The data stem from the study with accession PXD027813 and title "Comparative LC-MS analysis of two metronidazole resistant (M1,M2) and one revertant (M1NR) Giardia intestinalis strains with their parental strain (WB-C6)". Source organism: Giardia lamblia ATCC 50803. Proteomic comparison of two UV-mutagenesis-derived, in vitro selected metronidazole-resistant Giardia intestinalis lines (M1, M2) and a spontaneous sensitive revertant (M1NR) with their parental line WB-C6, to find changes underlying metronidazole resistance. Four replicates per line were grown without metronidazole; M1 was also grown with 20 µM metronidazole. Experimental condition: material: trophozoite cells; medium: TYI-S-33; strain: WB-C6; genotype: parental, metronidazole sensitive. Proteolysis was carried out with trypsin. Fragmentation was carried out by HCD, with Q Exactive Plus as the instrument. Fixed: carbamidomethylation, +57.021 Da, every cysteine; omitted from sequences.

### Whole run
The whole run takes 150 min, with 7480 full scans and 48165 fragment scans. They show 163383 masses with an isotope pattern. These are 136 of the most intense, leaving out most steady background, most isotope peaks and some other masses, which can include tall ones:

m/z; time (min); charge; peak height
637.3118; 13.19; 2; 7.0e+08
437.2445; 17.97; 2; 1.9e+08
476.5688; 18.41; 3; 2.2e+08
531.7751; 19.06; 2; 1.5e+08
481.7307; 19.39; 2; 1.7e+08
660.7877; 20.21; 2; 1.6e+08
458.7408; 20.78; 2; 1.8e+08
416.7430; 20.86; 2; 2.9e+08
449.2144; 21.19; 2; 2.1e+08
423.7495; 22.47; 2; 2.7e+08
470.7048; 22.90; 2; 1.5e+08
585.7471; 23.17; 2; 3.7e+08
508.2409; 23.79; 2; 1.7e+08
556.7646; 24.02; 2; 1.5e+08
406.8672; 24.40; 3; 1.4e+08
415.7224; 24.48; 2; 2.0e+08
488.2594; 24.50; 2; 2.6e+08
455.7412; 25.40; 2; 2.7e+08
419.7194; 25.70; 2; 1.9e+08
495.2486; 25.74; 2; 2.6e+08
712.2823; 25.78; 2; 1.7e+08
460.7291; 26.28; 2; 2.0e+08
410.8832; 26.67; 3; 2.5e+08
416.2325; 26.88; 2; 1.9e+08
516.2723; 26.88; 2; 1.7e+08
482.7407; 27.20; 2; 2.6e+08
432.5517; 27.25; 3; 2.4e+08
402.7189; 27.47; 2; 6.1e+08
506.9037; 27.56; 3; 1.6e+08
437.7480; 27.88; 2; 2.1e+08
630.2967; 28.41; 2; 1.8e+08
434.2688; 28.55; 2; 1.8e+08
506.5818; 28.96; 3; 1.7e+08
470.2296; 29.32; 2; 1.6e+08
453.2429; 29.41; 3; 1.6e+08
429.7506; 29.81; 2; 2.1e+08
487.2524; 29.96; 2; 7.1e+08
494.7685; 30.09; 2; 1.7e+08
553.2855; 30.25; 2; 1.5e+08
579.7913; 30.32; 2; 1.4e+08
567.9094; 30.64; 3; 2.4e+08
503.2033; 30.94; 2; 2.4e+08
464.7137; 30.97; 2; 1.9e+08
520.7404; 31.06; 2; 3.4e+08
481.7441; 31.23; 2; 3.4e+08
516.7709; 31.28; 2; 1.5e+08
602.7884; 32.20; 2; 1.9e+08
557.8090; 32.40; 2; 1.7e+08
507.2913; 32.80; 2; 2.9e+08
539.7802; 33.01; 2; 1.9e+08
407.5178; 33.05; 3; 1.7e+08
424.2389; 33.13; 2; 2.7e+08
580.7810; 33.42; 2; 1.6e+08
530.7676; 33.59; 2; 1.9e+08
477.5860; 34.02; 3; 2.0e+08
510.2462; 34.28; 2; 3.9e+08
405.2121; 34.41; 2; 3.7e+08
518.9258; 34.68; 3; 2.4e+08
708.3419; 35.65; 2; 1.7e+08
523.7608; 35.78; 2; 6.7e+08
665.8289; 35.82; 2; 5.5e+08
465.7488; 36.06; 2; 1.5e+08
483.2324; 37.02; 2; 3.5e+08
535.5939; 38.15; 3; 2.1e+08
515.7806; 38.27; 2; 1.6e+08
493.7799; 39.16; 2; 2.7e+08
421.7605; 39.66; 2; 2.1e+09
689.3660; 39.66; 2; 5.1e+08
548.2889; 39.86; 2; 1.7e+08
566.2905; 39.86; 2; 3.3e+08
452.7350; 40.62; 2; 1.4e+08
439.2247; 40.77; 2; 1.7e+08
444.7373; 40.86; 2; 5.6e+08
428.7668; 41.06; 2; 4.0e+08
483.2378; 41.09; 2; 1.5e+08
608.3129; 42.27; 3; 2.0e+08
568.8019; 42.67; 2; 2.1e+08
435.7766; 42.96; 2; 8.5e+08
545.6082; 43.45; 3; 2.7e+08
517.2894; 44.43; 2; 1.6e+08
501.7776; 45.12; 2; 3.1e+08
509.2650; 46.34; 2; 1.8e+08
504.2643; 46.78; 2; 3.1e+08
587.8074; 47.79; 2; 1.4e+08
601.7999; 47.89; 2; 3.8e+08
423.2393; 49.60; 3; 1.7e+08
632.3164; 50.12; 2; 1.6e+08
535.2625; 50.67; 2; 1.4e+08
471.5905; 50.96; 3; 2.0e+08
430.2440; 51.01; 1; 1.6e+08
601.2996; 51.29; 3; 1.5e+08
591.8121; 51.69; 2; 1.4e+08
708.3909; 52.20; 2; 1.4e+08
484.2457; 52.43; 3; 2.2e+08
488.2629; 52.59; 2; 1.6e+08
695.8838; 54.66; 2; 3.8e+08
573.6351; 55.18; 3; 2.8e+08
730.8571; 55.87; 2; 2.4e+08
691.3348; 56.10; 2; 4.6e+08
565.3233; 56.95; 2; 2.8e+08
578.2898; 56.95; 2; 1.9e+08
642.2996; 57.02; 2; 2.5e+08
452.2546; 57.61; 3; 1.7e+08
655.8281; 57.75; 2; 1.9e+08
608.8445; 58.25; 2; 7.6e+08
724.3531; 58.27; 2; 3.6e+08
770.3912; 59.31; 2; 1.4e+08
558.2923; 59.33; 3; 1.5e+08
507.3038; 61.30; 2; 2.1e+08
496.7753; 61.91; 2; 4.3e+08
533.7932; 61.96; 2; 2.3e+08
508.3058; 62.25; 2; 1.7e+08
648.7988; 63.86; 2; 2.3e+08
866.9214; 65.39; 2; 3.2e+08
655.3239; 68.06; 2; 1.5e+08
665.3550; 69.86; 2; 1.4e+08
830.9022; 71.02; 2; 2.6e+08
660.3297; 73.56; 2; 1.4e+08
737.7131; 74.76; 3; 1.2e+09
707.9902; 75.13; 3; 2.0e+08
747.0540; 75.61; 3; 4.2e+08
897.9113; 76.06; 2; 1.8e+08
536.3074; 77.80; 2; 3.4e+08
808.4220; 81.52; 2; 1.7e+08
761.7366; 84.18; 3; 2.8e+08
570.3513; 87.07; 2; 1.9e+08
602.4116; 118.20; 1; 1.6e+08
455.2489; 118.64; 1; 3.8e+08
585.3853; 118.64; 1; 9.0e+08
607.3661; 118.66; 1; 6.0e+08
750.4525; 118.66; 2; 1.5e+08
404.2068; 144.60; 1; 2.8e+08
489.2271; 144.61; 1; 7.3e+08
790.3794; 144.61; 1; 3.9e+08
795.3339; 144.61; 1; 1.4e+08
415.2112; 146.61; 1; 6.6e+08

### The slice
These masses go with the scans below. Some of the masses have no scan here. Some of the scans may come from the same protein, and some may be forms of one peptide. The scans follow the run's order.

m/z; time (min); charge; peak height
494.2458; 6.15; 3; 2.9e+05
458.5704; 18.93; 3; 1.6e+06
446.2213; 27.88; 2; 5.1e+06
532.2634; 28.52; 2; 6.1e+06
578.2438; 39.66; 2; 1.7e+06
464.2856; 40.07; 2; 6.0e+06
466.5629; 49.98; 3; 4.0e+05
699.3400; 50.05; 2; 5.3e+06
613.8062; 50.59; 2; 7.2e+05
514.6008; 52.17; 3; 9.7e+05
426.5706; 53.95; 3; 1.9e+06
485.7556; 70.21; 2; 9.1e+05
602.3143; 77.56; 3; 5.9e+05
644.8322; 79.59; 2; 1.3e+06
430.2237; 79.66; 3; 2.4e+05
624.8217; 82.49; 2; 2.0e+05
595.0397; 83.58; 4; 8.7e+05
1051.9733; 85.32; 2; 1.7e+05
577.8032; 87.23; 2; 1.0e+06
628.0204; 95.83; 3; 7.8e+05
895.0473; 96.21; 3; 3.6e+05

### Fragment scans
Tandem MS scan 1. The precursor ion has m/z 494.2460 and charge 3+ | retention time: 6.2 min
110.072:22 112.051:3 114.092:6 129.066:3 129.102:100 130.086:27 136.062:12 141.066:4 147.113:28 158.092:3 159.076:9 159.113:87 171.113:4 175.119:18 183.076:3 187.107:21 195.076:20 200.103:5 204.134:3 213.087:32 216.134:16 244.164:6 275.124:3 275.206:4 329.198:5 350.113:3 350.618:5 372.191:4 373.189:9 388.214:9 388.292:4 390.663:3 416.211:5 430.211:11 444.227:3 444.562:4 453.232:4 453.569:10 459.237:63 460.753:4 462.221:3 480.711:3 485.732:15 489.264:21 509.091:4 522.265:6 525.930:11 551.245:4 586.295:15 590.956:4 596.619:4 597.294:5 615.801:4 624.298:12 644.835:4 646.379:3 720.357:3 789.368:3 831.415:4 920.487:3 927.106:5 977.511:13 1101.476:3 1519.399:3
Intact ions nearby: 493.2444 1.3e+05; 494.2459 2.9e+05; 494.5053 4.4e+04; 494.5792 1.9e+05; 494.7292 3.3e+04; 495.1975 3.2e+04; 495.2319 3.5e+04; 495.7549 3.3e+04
What each peak is: none made
First choice: not identified

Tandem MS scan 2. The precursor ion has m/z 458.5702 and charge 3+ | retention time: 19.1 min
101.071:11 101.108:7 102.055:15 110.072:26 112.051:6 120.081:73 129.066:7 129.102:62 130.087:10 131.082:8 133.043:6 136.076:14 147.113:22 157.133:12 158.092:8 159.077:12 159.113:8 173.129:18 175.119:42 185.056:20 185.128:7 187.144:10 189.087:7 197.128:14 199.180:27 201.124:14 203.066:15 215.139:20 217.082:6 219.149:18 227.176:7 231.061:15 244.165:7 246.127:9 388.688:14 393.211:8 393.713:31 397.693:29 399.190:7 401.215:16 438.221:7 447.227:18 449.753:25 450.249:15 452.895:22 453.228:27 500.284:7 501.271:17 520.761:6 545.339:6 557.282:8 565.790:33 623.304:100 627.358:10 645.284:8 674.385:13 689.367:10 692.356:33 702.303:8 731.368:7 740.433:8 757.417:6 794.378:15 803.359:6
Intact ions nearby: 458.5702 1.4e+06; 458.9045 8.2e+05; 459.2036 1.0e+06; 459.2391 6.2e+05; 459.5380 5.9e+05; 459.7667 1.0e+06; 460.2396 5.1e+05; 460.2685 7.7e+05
What each peak is: y1 (175.12), y5 (627.36), y8^2+ (501.27), y9^2+ (565.79), y10^2+ (623.30), y1-NH3 (158.09), y9-NH3^2+ (557.28), a1 (101.11), prec-NH3^3+ (452.90), Imm-Q (101.07), Imm-E (102.06), prec-NH3^3+ isotope (453.23)
First choice: KDESMRPQLNR (good)
Source protein: Fe-hydrogenase-1 (GL50803_006304, E2RU13)

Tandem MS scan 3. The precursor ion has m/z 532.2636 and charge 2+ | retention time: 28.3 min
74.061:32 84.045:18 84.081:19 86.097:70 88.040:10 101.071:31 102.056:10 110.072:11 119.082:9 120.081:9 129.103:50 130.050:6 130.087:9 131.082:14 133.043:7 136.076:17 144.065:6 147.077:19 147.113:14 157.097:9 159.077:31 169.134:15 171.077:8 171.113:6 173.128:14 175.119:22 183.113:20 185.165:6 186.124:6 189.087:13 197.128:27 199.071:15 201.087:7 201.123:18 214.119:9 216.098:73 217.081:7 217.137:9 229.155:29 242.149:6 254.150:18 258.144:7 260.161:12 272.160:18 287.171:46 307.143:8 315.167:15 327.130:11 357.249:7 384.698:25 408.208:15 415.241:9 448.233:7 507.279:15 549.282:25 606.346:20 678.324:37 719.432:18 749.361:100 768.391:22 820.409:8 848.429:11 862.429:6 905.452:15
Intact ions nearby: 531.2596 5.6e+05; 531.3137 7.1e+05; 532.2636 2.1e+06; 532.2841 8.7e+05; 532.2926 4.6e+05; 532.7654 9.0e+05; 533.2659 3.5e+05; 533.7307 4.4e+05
What each peak is: y1 (175.12), y3 (448.23), y4 (549.28), y5 (678.32), y6 (749.36), y7 (848.43), y8 (905.45), b2 (159.08), b3 (216.10), b4 (315.17), a1 (74.06), a2 (131.08), a4 (287.17), int GGV (214.12), Imm-E-H2O (84.05), Imm-L/I (86.10), Imm-E (102.06), Imm-C(cam) (133.04)
First choice: TGGVAETCLR (firm)
Source protein: Fe-hydrogenase-1 (GL50803_006304, E2RU13)

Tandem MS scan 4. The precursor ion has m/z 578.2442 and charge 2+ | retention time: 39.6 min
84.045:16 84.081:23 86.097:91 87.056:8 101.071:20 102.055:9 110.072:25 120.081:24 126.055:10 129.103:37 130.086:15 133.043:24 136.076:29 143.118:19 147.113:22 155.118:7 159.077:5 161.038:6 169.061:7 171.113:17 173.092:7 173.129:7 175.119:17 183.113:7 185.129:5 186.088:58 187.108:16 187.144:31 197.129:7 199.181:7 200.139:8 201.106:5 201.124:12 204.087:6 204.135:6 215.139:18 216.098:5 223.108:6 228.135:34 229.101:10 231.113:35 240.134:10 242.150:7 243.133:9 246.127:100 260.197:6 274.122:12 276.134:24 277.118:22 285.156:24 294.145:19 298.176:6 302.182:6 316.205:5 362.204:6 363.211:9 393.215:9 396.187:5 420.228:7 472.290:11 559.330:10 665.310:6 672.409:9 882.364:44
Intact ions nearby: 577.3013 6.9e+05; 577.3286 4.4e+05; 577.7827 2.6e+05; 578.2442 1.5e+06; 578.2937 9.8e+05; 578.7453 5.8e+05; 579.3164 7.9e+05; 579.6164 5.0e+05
What each peak is: y1 (147.11), y2 (260.20), y3 (420.23), y4^2+ (276.13), y5 (665.31), y7 (882.36), b2 (274.12), y1-H2O (129.10), y1-NH3 (130.09), a1 (133.04), a2 (246.13), Imm-K-NH3 (84.08), Imm-L/I (86.10), Imm-N (87.06)
First choice: CIGCNMCIK (firm)
Source protein: Fe-hydrogenase-1 (GL50803_006304, E2RU13)

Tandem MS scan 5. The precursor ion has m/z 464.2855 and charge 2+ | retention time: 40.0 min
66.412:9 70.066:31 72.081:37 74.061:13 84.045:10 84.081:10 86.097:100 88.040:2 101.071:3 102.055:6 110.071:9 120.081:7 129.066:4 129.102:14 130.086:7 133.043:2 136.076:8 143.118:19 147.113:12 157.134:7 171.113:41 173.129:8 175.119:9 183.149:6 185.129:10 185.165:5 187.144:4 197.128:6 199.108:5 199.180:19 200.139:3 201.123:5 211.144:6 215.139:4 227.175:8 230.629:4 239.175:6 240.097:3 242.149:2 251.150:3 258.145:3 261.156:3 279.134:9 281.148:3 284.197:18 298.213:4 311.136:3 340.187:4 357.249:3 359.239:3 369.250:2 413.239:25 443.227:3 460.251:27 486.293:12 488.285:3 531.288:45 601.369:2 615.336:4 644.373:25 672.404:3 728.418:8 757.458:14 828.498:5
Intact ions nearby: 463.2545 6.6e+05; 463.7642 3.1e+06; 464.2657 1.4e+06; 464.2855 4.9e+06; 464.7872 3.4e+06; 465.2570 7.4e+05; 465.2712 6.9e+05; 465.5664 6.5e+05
What each peak is: y1 (175.12), y4 (460.25), y4^2+ (230.63), y5 (531.29), y6 (644.37), y7 (757.46), y8 (828.50), b2 (171.11), b3 (284.20), y4-NH3 (443.23), a2 (143.12), int AL-CO (157.13), int AL (185.13), int LI-CO (199.18), int LI (227.18), int ALI (298.21), int ALIA (369.25), Imm-P (70.07), Imm-V (72.08), Imm-T (74.06), Imm-L/I (86.10)
First choice: VALIAPSTR (firm)
Source protein: Fe-hydrogenase-1 (GL50803_006304, E2RU13)

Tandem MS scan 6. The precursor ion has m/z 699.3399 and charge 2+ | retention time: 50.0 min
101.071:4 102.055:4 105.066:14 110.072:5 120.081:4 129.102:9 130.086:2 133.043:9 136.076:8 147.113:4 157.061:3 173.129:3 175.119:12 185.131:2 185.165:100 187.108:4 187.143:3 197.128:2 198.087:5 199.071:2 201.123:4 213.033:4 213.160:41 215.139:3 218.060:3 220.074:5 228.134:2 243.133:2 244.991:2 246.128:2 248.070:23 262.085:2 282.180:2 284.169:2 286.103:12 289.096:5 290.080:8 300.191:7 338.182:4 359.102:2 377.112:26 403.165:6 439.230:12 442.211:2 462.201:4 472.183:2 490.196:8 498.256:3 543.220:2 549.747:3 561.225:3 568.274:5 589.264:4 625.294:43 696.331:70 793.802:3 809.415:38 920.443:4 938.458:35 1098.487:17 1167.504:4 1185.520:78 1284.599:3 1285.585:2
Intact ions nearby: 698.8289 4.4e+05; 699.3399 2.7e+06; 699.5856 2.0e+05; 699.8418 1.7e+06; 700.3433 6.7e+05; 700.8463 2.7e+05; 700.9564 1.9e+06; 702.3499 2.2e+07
What each peak is: y1 (175.12), y2 (338.18), y3 (439.23), y4 (568.27), y5 (625.29), y6 (696.33), y7 (809.42), y8 (938.46), y9 (1098.49), y9^2+ (549.75), y10 (1185.52), y11 (1284.60), b2 (213.16), b3 (300.19), b5 (589.26), y8-H2O (920.44), y10-H2O (1167.50), b3-H2O (282.18), b4-H2O (442.21), a2 (185.17), int VS (187.11), int EI-CO (215.14), int SC-CO (220.07), int EI (243.13), int SC (248.07), int CE-CO (262.09), int CE (290.08), int SCE-H2O (359.10), int SCE (377.11), int CEI (403.17), int SCEI (490.20), Imm-E (102.06), Imm-C(cam) (133.04), Imm-Y (136.08)
First choice: LVSCEIAGETYR (firm)
Source protein: Fe-hydrogenase-1 (GL50803_006304, E2RU13)

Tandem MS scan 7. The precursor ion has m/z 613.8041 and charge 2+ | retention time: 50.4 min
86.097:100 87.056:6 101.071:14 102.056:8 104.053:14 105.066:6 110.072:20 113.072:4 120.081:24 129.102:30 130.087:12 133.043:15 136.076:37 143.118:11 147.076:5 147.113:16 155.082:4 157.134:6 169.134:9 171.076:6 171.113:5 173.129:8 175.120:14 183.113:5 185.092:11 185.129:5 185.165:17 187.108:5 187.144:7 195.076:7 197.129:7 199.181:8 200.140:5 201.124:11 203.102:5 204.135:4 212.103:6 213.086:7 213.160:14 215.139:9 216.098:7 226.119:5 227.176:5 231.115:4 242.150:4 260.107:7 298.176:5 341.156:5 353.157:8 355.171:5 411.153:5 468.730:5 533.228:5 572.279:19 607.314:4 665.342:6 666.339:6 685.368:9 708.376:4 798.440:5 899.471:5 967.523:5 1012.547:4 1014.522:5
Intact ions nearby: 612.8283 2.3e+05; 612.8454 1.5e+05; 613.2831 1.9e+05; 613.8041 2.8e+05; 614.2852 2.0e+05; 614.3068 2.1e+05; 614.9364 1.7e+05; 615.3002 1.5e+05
What each peak is: y1 (175.12), y5 (572.28), y6 (685.37), y7 (798.44), y9 (1014.52), b2 (213.09), b2-H2O (195.08), b4-H2O (411.15), a2 (185.09), Imm-L/I (86.10), Imm-N (87.06), Imm-E (102.06)
First choice: DPDTLLPNGER (firm)
Source protein: Kinase, CMGC GSK (GL50803_009116, A8B7Q4)

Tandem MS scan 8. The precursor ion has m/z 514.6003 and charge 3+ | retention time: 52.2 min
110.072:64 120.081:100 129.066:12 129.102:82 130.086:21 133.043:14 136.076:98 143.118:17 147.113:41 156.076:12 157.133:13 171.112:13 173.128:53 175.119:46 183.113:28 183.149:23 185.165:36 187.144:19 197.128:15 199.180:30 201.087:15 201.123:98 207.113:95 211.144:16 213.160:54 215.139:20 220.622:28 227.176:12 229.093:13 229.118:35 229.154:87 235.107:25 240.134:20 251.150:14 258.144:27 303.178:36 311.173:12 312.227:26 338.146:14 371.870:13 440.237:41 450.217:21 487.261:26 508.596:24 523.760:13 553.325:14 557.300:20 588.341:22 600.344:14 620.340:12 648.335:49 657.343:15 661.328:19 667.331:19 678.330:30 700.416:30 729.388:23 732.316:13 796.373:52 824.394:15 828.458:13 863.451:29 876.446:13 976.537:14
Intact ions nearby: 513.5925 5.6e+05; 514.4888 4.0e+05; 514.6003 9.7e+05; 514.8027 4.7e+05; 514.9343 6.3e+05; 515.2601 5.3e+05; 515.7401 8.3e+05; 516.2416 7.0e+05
What each peak is: y1 (175.12), y3 (303.18), y4 (440.24), y4^2+ (220.62), y5 (553.33), y7 (863.45), y8 (976.54), y9^2+ (557.30), y11^2+ (657.34), b2 (229.12), y11-H2O^2+ (648.34), b6-H2O (661.33), b7-H2O (824.39), a2 (201.12), prec-H2O^3+ (508.60), int AEH (338.15), Imm-H (110.07), Imm-F (120.08), Imm-Y (136.08)
First choice: EVAEHLYFLHGAR (firm)
Source protein: Fe-hydrogenase-1 (GL50803_006304, E2RU13)

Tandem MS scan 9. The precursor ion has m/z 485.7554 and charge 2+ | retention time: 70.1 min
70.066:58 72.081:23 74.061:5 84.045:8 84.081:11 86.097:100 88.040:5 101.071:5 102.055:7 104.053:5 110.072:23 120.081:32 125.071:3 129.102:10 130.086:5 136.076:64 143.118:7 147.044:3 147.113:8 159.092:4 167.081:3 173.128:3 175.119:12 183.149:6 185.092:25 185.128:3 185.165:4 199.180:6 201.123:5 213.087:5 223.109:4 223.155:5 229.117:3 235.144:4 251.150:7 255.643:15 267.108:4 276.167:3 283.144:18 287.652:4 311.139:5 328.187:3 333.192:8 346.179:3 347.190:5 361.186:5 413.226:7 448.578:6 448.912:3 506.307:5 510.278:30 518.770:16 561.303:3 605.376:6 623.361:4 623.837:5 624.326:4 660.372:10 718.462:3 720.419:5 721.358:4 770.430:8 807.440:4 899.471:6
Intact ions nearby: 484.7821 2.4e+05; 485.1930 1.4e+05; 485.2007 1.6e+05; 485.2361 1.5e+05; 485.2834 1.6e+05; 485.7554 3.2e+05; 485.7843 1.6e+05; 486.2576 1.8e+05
What each peak is: y1 (147.11), y2 (333.19), y4 (561.30), y5 (660.37), y6 (807.44), b2 (311.14), y1-H2O (129.10), y1-NH3 (130.09), a2 (283.14), int VEV (328.19), Imm-V (72.08), Imm-E-H2O (84.05), Imm-K-NH3 (84.08), Imm-E (102.06), Imm-F (120.08), Imm-Y (136.08), Imm-W (159.09)
First choice: YFVEVWK (firm)
Source protein: tyrosine--tRNA ligase (GL50803_0016612, A8BND8)

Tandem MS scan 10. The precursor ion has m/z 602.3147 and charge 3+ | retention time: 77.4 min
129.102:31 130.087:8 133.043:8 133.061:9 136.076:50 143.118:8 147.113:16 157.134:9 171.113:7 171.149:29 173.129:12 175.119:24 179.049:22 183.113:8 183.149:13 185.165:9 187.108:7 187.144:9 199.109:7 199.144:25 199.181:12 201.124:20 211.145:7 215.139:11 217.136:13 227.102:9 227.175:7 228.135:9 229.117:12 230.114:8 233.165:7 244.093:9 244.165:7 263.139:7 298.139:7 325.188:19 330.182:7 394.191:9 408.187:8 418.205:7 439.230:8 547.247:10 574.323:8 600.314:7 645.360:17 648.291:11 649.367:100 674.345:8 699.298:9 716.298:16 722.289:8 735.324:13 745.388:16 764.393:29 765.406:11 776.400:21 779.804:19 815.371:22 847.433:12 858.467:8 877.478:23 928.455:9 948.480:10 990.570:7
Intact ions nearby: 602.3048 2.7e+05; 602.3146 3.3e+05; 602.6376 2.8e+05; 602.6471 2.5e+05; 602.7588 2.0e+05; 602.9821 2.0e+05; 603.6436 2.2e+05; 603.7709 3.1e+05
What each peak is: y1 (175.12), y3 (439.23), y5 (649.37), y5^2+ (325.19), y6 (764.39), y7 (877.48), y8 (990.57), b6 (716.30), b7 (815.37), b7^2+ (408.19), b8 (928.46), Imm-C(cam) (133.04), Imm-Y (136.08)
First choice: DCKPTNVLIDPLTYR (firm)
Source protein: Kinase, CMGC GSK (GL50803_009116, A8B7Q4)

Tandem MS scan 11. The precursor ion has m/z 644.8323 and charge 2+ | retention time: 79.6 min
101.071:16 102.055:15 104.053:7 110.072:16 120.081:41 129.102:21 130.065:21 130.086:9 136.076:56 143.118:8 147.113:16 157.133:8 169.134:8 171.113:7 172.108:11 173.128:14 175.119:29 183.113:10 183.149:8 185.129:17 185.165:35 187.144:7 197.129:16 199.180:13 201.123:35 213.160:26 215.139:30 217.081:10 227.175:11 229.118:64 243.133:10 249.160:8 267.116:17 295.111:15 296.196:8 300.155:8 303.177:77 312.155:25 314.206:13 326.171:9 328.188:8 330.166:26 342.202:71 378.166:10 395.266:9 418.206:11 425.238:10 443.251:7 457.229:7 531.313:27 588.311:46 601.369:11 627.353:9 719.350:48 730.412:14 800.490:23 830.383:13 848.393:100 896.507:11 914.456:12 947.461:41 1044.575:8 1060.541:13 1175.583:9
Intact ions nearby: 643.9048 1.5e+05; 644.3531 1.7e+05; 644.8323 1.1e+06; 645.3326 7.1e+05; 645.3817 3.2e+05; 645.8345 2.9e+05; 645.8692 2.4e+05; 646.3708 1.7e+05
What each peak is: y1 (175.12), y2 (303.18), y3 (418.21), y5 (588.31), y6 (719.35), y7 (848.39), y8 (947.46), y9 (1060.54), b2 (229.12), b3 (342.20), y7-H2O (830.38), a2 (201.12), a3 (314.21), int GL-CO (143.12), int GL (171.11), int LV-CO (185.17), int LV (213.16), int DLV (328.19), int DLVE (457.23), Imm-Q (101.07), Imm-E (102.06), Imm-M (104.05)
First choice: LDLVEMGLDQR (firm)
Source protein: tyrosine--tRNA ligase (GL50803_0016612, A8BND8)

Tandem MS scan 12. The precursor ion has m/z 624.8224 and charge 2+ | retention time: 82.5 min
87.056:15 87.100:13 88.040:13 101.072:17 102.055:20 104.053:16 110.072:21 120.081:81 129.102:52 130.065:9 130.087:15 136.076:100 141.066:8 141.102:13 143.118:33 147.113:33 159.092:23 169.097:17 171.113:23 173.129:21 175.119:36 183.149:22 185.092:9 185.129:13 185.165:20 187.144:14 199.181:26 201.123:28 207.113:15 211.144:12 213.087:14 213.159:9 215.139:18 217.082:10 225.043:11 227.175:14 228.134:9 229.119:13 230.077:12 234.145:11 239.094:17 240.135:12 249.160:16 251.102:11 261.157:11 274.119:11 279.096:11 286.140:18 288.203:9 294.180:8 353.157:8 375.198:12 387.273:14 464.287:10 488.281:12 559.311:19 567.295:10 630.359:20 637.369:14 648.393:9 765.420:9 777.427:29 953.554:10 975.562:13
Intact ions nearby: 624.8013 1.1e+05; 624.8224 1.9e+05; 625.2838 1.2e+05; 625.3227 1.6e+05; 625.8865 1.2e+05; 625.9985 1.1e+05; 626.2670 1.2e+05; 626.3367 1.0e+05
What each peak is: y1 (147.11), y2 (261.16), y3 (375.20), y4 (488.28), y6 (630.36), y7 (777.43), b2 (171.11), b3 (286.14), y1-H2O (129.10), y1-NH3 (130.09), a2 (143.12), Imm-N (87.06), Imm-D (88.04), Imm-F (120.08), Imm-W (159.09)
First choice: VADWFAALNNK (firm)
Source protein: tyrosine--tRNA ligase (GL50803_0016612, A8BND8)

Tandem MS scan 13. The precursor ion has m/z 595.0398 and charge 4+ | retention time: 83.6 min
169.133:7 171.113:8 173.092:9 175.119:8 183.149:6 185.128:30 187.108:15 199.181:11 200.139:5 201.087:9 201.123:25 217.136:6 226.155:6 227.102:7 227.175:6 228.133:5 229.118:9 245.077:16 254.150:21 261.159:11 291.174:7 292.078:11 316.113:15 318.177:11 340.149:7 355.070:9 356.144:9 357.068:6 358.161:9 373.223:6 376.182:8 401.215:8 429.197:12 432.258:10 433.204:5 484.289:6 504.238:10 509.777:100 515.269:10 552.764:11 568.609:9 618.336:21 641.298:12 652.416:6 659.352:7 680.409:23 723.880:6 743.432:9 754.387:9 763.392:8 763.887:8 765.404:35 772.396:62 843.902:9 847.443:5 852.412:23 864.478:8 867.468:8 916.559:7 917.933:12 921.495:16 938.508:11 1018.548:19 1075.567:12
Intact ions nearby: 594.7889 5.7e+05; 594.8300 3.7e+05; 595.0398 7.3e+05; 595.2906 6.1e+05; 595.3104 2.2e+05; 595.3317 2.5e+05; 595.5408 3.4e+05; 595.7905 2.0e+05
What each peak is: y2 (261.16), y3 (318.18), y4 (433.20), y5 (504.24), y6 (641.30), y7 (754.39), y8 (867.47), y9 (938.51), y10 (1075.57), y12^2+ (659.35), y13^2+ (723.88), y14^2+ (772.40), y14^3+ (515.27), y15^2+ (852.41), y15^3+ (568.61), y16^2+ (917.93), b2 (185.13), b4 (429.20), y14-H2O^2+ (763.39), y14-NH3^2+ (763.89), y15-NH3^2+ (843.90), int AED (316.11), int EDI-H2O (340.15), int PEE (356.14), int EDI (358.16)
First choice: LAEDIMCPEELHALLHADGNK via the M+1 peak (firm)
Source protein: tyrosine--tRNA ligase (GL50803_0016612, A8BND8)

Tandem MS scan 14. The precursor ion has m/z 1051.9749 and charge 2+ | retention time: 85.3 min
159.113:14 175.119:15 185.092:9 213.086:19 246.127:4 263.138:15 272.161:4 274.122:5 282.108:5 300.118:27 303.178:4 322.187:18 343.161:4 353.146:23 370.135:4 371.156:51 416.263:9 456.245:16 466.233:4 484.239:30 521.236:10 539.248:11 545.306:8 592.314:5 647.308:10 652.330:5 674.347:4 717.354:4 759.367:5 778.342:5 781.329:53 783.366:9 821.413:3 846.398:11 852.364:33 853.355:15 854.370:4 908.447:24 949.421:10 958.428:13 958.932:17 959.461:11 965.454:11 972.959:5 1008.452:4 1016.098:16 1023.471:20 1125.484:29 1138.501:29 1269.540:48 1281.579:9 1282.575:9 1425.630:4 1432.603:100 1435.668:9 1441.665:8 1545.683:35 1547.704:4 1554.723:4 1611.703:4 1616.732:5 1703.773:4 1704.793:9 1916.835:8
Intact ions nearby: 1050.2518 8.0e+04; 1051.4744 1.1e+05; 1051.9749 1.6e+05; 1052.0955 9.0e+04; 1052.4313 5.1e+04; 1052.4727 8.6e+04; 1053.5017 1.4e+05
What each peak is: y1 (175.12), y2 (303.18), y3 (416.26), y4 (545.31), y5 (674.35), y6 (821.41), y7 (908.45), y8 (1023.47), y9 (1138.50), y10 (1269.54), y11 (1432.60), y12 (1545.68), y13 (1616.73), y14 (1703.77), y16^2+ (958.43), y16-H2O^2+ (949.42), b6-H2O (539.25), b7-H2O (652.33), a2 (159.11), int SAI (272.16), int PDS-H2O (282.11), int PDS (300.12), int PDSA (371.16), int PDSAI (484.24), int PDSAIY (647.31), y16^2+ isotope (958.93)
First choice: SVPDSAIYMDDSFEEIQR via the M+1 peak (firm)
Source protein: tyrosine--tRNA ligase (GL50803_0016612, A8BND8)

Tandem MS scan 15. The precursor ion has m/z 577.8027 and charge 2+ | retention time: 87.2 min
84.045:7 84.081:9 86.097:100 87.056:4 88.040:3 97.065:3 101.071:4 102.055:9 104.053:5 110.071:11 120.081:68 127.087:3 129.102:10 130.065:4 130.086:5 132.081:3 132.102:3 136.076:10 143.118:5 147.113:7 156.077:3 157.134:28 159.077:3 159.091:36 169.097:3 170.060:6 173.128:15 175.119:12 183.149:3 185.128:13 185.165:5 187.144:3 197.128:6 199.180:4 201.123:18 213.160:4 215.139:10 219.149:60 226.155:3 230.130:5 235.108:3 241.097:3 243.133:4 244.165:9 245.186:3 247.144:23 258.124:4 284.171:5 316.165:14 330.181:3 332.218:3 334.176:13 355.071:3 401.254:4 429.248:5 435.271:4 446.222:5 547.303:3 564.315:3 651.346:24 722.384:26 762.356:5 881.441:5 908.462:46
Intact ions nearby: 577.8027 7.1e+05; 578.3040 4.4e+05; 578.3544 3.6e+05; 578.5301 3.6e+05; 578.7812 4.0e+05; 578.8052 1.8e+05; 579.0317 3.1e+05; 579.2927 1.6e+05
What each peak is: y1 (175.12), y3 (435.27), y4 (564.32), y5 (651.35), y6 (722.38), y7 (908.46), b2 (247.14), y7-NH3^2+ (446.22), a2 (219.15), int AS (159.08), int WA-CO (230.13), int WA (258.12), Imm-E-H2O (84.05), Imm-L/I (86.10), Imm-E (102.06), Imm-F (120.08), Imm-W (159.09)
First choice: FVWASEFIR (firm)
Source protein: tyrosine--tRNA ligase (GL50803_0016612, A8BND8)

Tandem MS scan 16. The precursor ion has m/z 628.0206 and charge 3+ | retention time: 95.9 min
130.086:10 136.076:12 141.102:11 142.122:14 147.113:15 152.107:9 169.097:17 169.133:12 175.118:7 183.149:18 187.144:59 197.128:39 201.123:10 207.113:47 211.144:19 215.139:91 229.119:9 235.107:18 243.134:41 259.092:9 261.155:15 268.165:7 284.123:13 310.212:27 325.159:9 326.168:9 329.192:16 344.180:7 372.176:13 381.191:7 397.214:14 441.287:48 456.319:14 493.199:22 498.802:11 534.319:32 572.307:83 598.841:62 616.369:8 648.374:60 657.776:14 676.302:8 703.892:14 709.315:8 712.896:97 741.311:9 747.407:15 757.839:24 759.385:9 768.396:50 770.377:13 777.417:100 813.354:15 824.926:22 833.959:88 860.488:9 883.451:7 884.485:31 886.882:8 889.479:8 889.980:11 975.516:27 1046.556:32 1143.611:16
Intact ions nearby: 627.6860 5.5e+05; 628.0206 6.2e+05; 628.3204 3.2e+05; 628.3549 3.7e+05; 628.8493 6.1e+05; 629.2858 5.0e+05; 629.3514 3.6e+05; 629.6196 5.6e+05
What each peak is: y1 (175.12), y3 (329.19), y8^2+ (441.29), y9^2+ (498.80), y10^2+ (534.32), y11^2+ (598.84), y12^2+ (648.37), y13^2+ (712.90), y14^2+ (777.42), y15^2+ (833.96), y16^2+ (884.49), b2 (215.14), y13-H2O^2+ (703.89), b2-H2O (197.13), b3-H2O (310.21), a2 (187.14), int EV-CO (201.12), int EV (229.12), int LE (243.13), int EE (259.09), int TLE-H2O (326.17), int TLE (344.18), int LEE (372.18)
First choice: LTLEEVEADALVLRPGR via the M+1 peak (firm)
Source protein: Fe-hydrogenase-1 (GL50803_006304, E2RU13)

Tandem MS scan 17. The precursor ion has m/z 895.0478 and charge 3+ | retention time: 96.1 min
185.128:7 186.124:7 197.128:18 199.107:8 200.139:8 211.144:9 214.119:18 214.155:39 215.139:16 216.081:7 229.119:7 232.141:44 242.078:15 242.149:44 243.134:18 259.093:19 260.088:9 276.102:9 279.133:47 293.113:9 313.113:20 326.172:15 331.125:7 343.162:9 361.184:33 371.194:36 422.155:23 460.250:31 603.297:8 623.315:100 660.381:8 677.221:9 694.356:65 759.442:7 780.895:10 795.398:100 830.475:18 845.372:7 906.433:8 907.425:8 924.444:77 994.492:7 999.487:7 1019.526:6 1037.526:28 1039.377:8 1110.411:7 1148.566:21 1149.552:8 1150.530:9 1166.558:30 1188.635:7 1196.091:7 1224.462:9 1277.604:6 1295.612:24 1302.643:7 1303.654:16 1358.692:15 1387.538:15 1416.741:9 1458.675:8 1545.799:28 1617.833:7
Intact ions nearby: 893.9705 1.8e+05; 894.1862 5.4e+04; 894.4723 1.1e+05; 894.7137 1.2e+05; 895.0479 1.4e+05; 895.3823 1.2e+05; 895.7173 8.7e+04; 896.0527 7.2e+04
What each peak is: y2 (232.14), y3 (361.18), y4 (460.25), y5 (623.32), y6 (694.36), y7 (795.40), y8 (924.44), y9 (1037.53), y10 (1166.56), y11 (1295.61), y12 (1458.68), b3 (260.09), b4 (331.13), b7 (677.22), b10 (1039.38), b11 (1110.41), b12 (1224.46), b13 (1387.54), y8-H2O (906.43), y8-NH3 (907.43), y9-H2O (1019.53), y10-H2O (1148.57), y10-NH3 (1149.55), y11-H2O (1277.60), b3-H2O (242.08), b4-H2O (313.11), int EL-CO (215.14), int VE (229.12), int EL (243.13), int EE (259.09), int YE (293.11), int YEE (422.16)
First choice: DGSAADCSQFANYEELETAYVEGR via the M+1 peak (firm)
Source protein: tyrosine--tRNA ligase (GL50803_0016612, A8BND8)

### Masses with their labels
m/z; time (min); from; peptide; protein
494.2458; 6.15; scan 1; unknown; -
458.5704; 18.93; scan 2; KDESMRPQLNR; Fe-hydrogenase-1 (E2RU13)
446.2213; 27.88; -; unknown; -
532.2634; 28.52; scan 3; TGGVAETCLR; Fe-hydrogenase-1 (E2RU13)
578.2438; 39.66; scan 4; CIGCNMCIK; Fe-hydrogenase-1 (E2RU13)
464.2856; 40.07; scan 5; VALIAPSTR; Fe-hydrogenase-1 (E2RU13)
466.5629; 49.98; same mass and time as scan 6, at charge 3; LVSCEIAGETYR; Fe-hydrogenase-1 (E2RU13)
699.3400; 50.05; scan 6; LVSCEIAGETYR; Fe-hydrogenase-1 (E2RU13)
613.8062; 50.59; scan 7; DPDTLLPNGER; Kinase, CMGC GSK (A8B7Q4)
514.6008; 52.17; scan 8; EVAEHLYFLHGAR; Fe-hydrogenase-1 (E2RU13)
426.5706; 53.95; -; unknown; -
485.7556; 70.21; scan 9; YFVEVWK; tyrosine--tRNA ligase (A8BND8)
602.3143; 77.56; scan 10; DCKPTNVLIDPLTYR; Kinase, CMGC GSK (A8B7Q4)
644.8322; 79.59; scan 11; LDLVEMGLDQR; tyrosine--tRNA ligase (A8BND8)
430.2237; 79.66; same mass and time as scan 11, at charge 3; LDLVEMGLDQR; tyrosine--tRNA ligase (A8BND8)
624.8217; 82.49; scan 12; VADWFAALNNK; tyrosine--tRNA ligase (A8BND8)
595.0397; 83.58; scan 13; LAEDIMCPEELHALLHADGNK via the M+1 peak; tyrosine--tRNA ligase (A8BND8)
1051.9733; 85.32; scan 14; SVPDSAIYMDDSFEEIQR via the M+1 peak; tyrosine--tRNA ligase (A8BND8)
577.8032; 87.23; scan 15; FVWASEFIR; tyrosine--tRNA ligase (A8BND8)
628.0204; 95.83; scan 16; LTLEEVEADALVLRPGR via the M+1 peak; Fe-hydrogenase-1 (E2RU13)
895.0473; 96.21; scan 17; DGSAADCSQFANYEELETAYVEGR via the M+1 peak; tyrosine--tRNA ligase (A8BND8)

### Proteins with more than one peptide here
- Scans 2, 3, 4, 5, 6, 8 and 16: 7 peptides of Fe-hydrogenase-1 (GL50803_006304, E2RU13). These scans cover residues 25-33, 100-108, 239-249, 259-288, 313-322 and 355-366 of its 474 residues.
- Scans 7 and 10: 2 peptides of Kinase, CMGC GSK (GL50803_009116, A8B7Q4). These scans cover residues 159-173 and 323-333 of its 370 residues.
- Scans 9, 11, 12, 13, 14, 15 and 17: 7 peptides of tyrosine--tRNA ligase (GL50803_0016612, A8BND8). These scans cover residues 22-42, 82-92, 106-112, 135-143, 200-210, 251-268 and 319-342 of its 387 residues.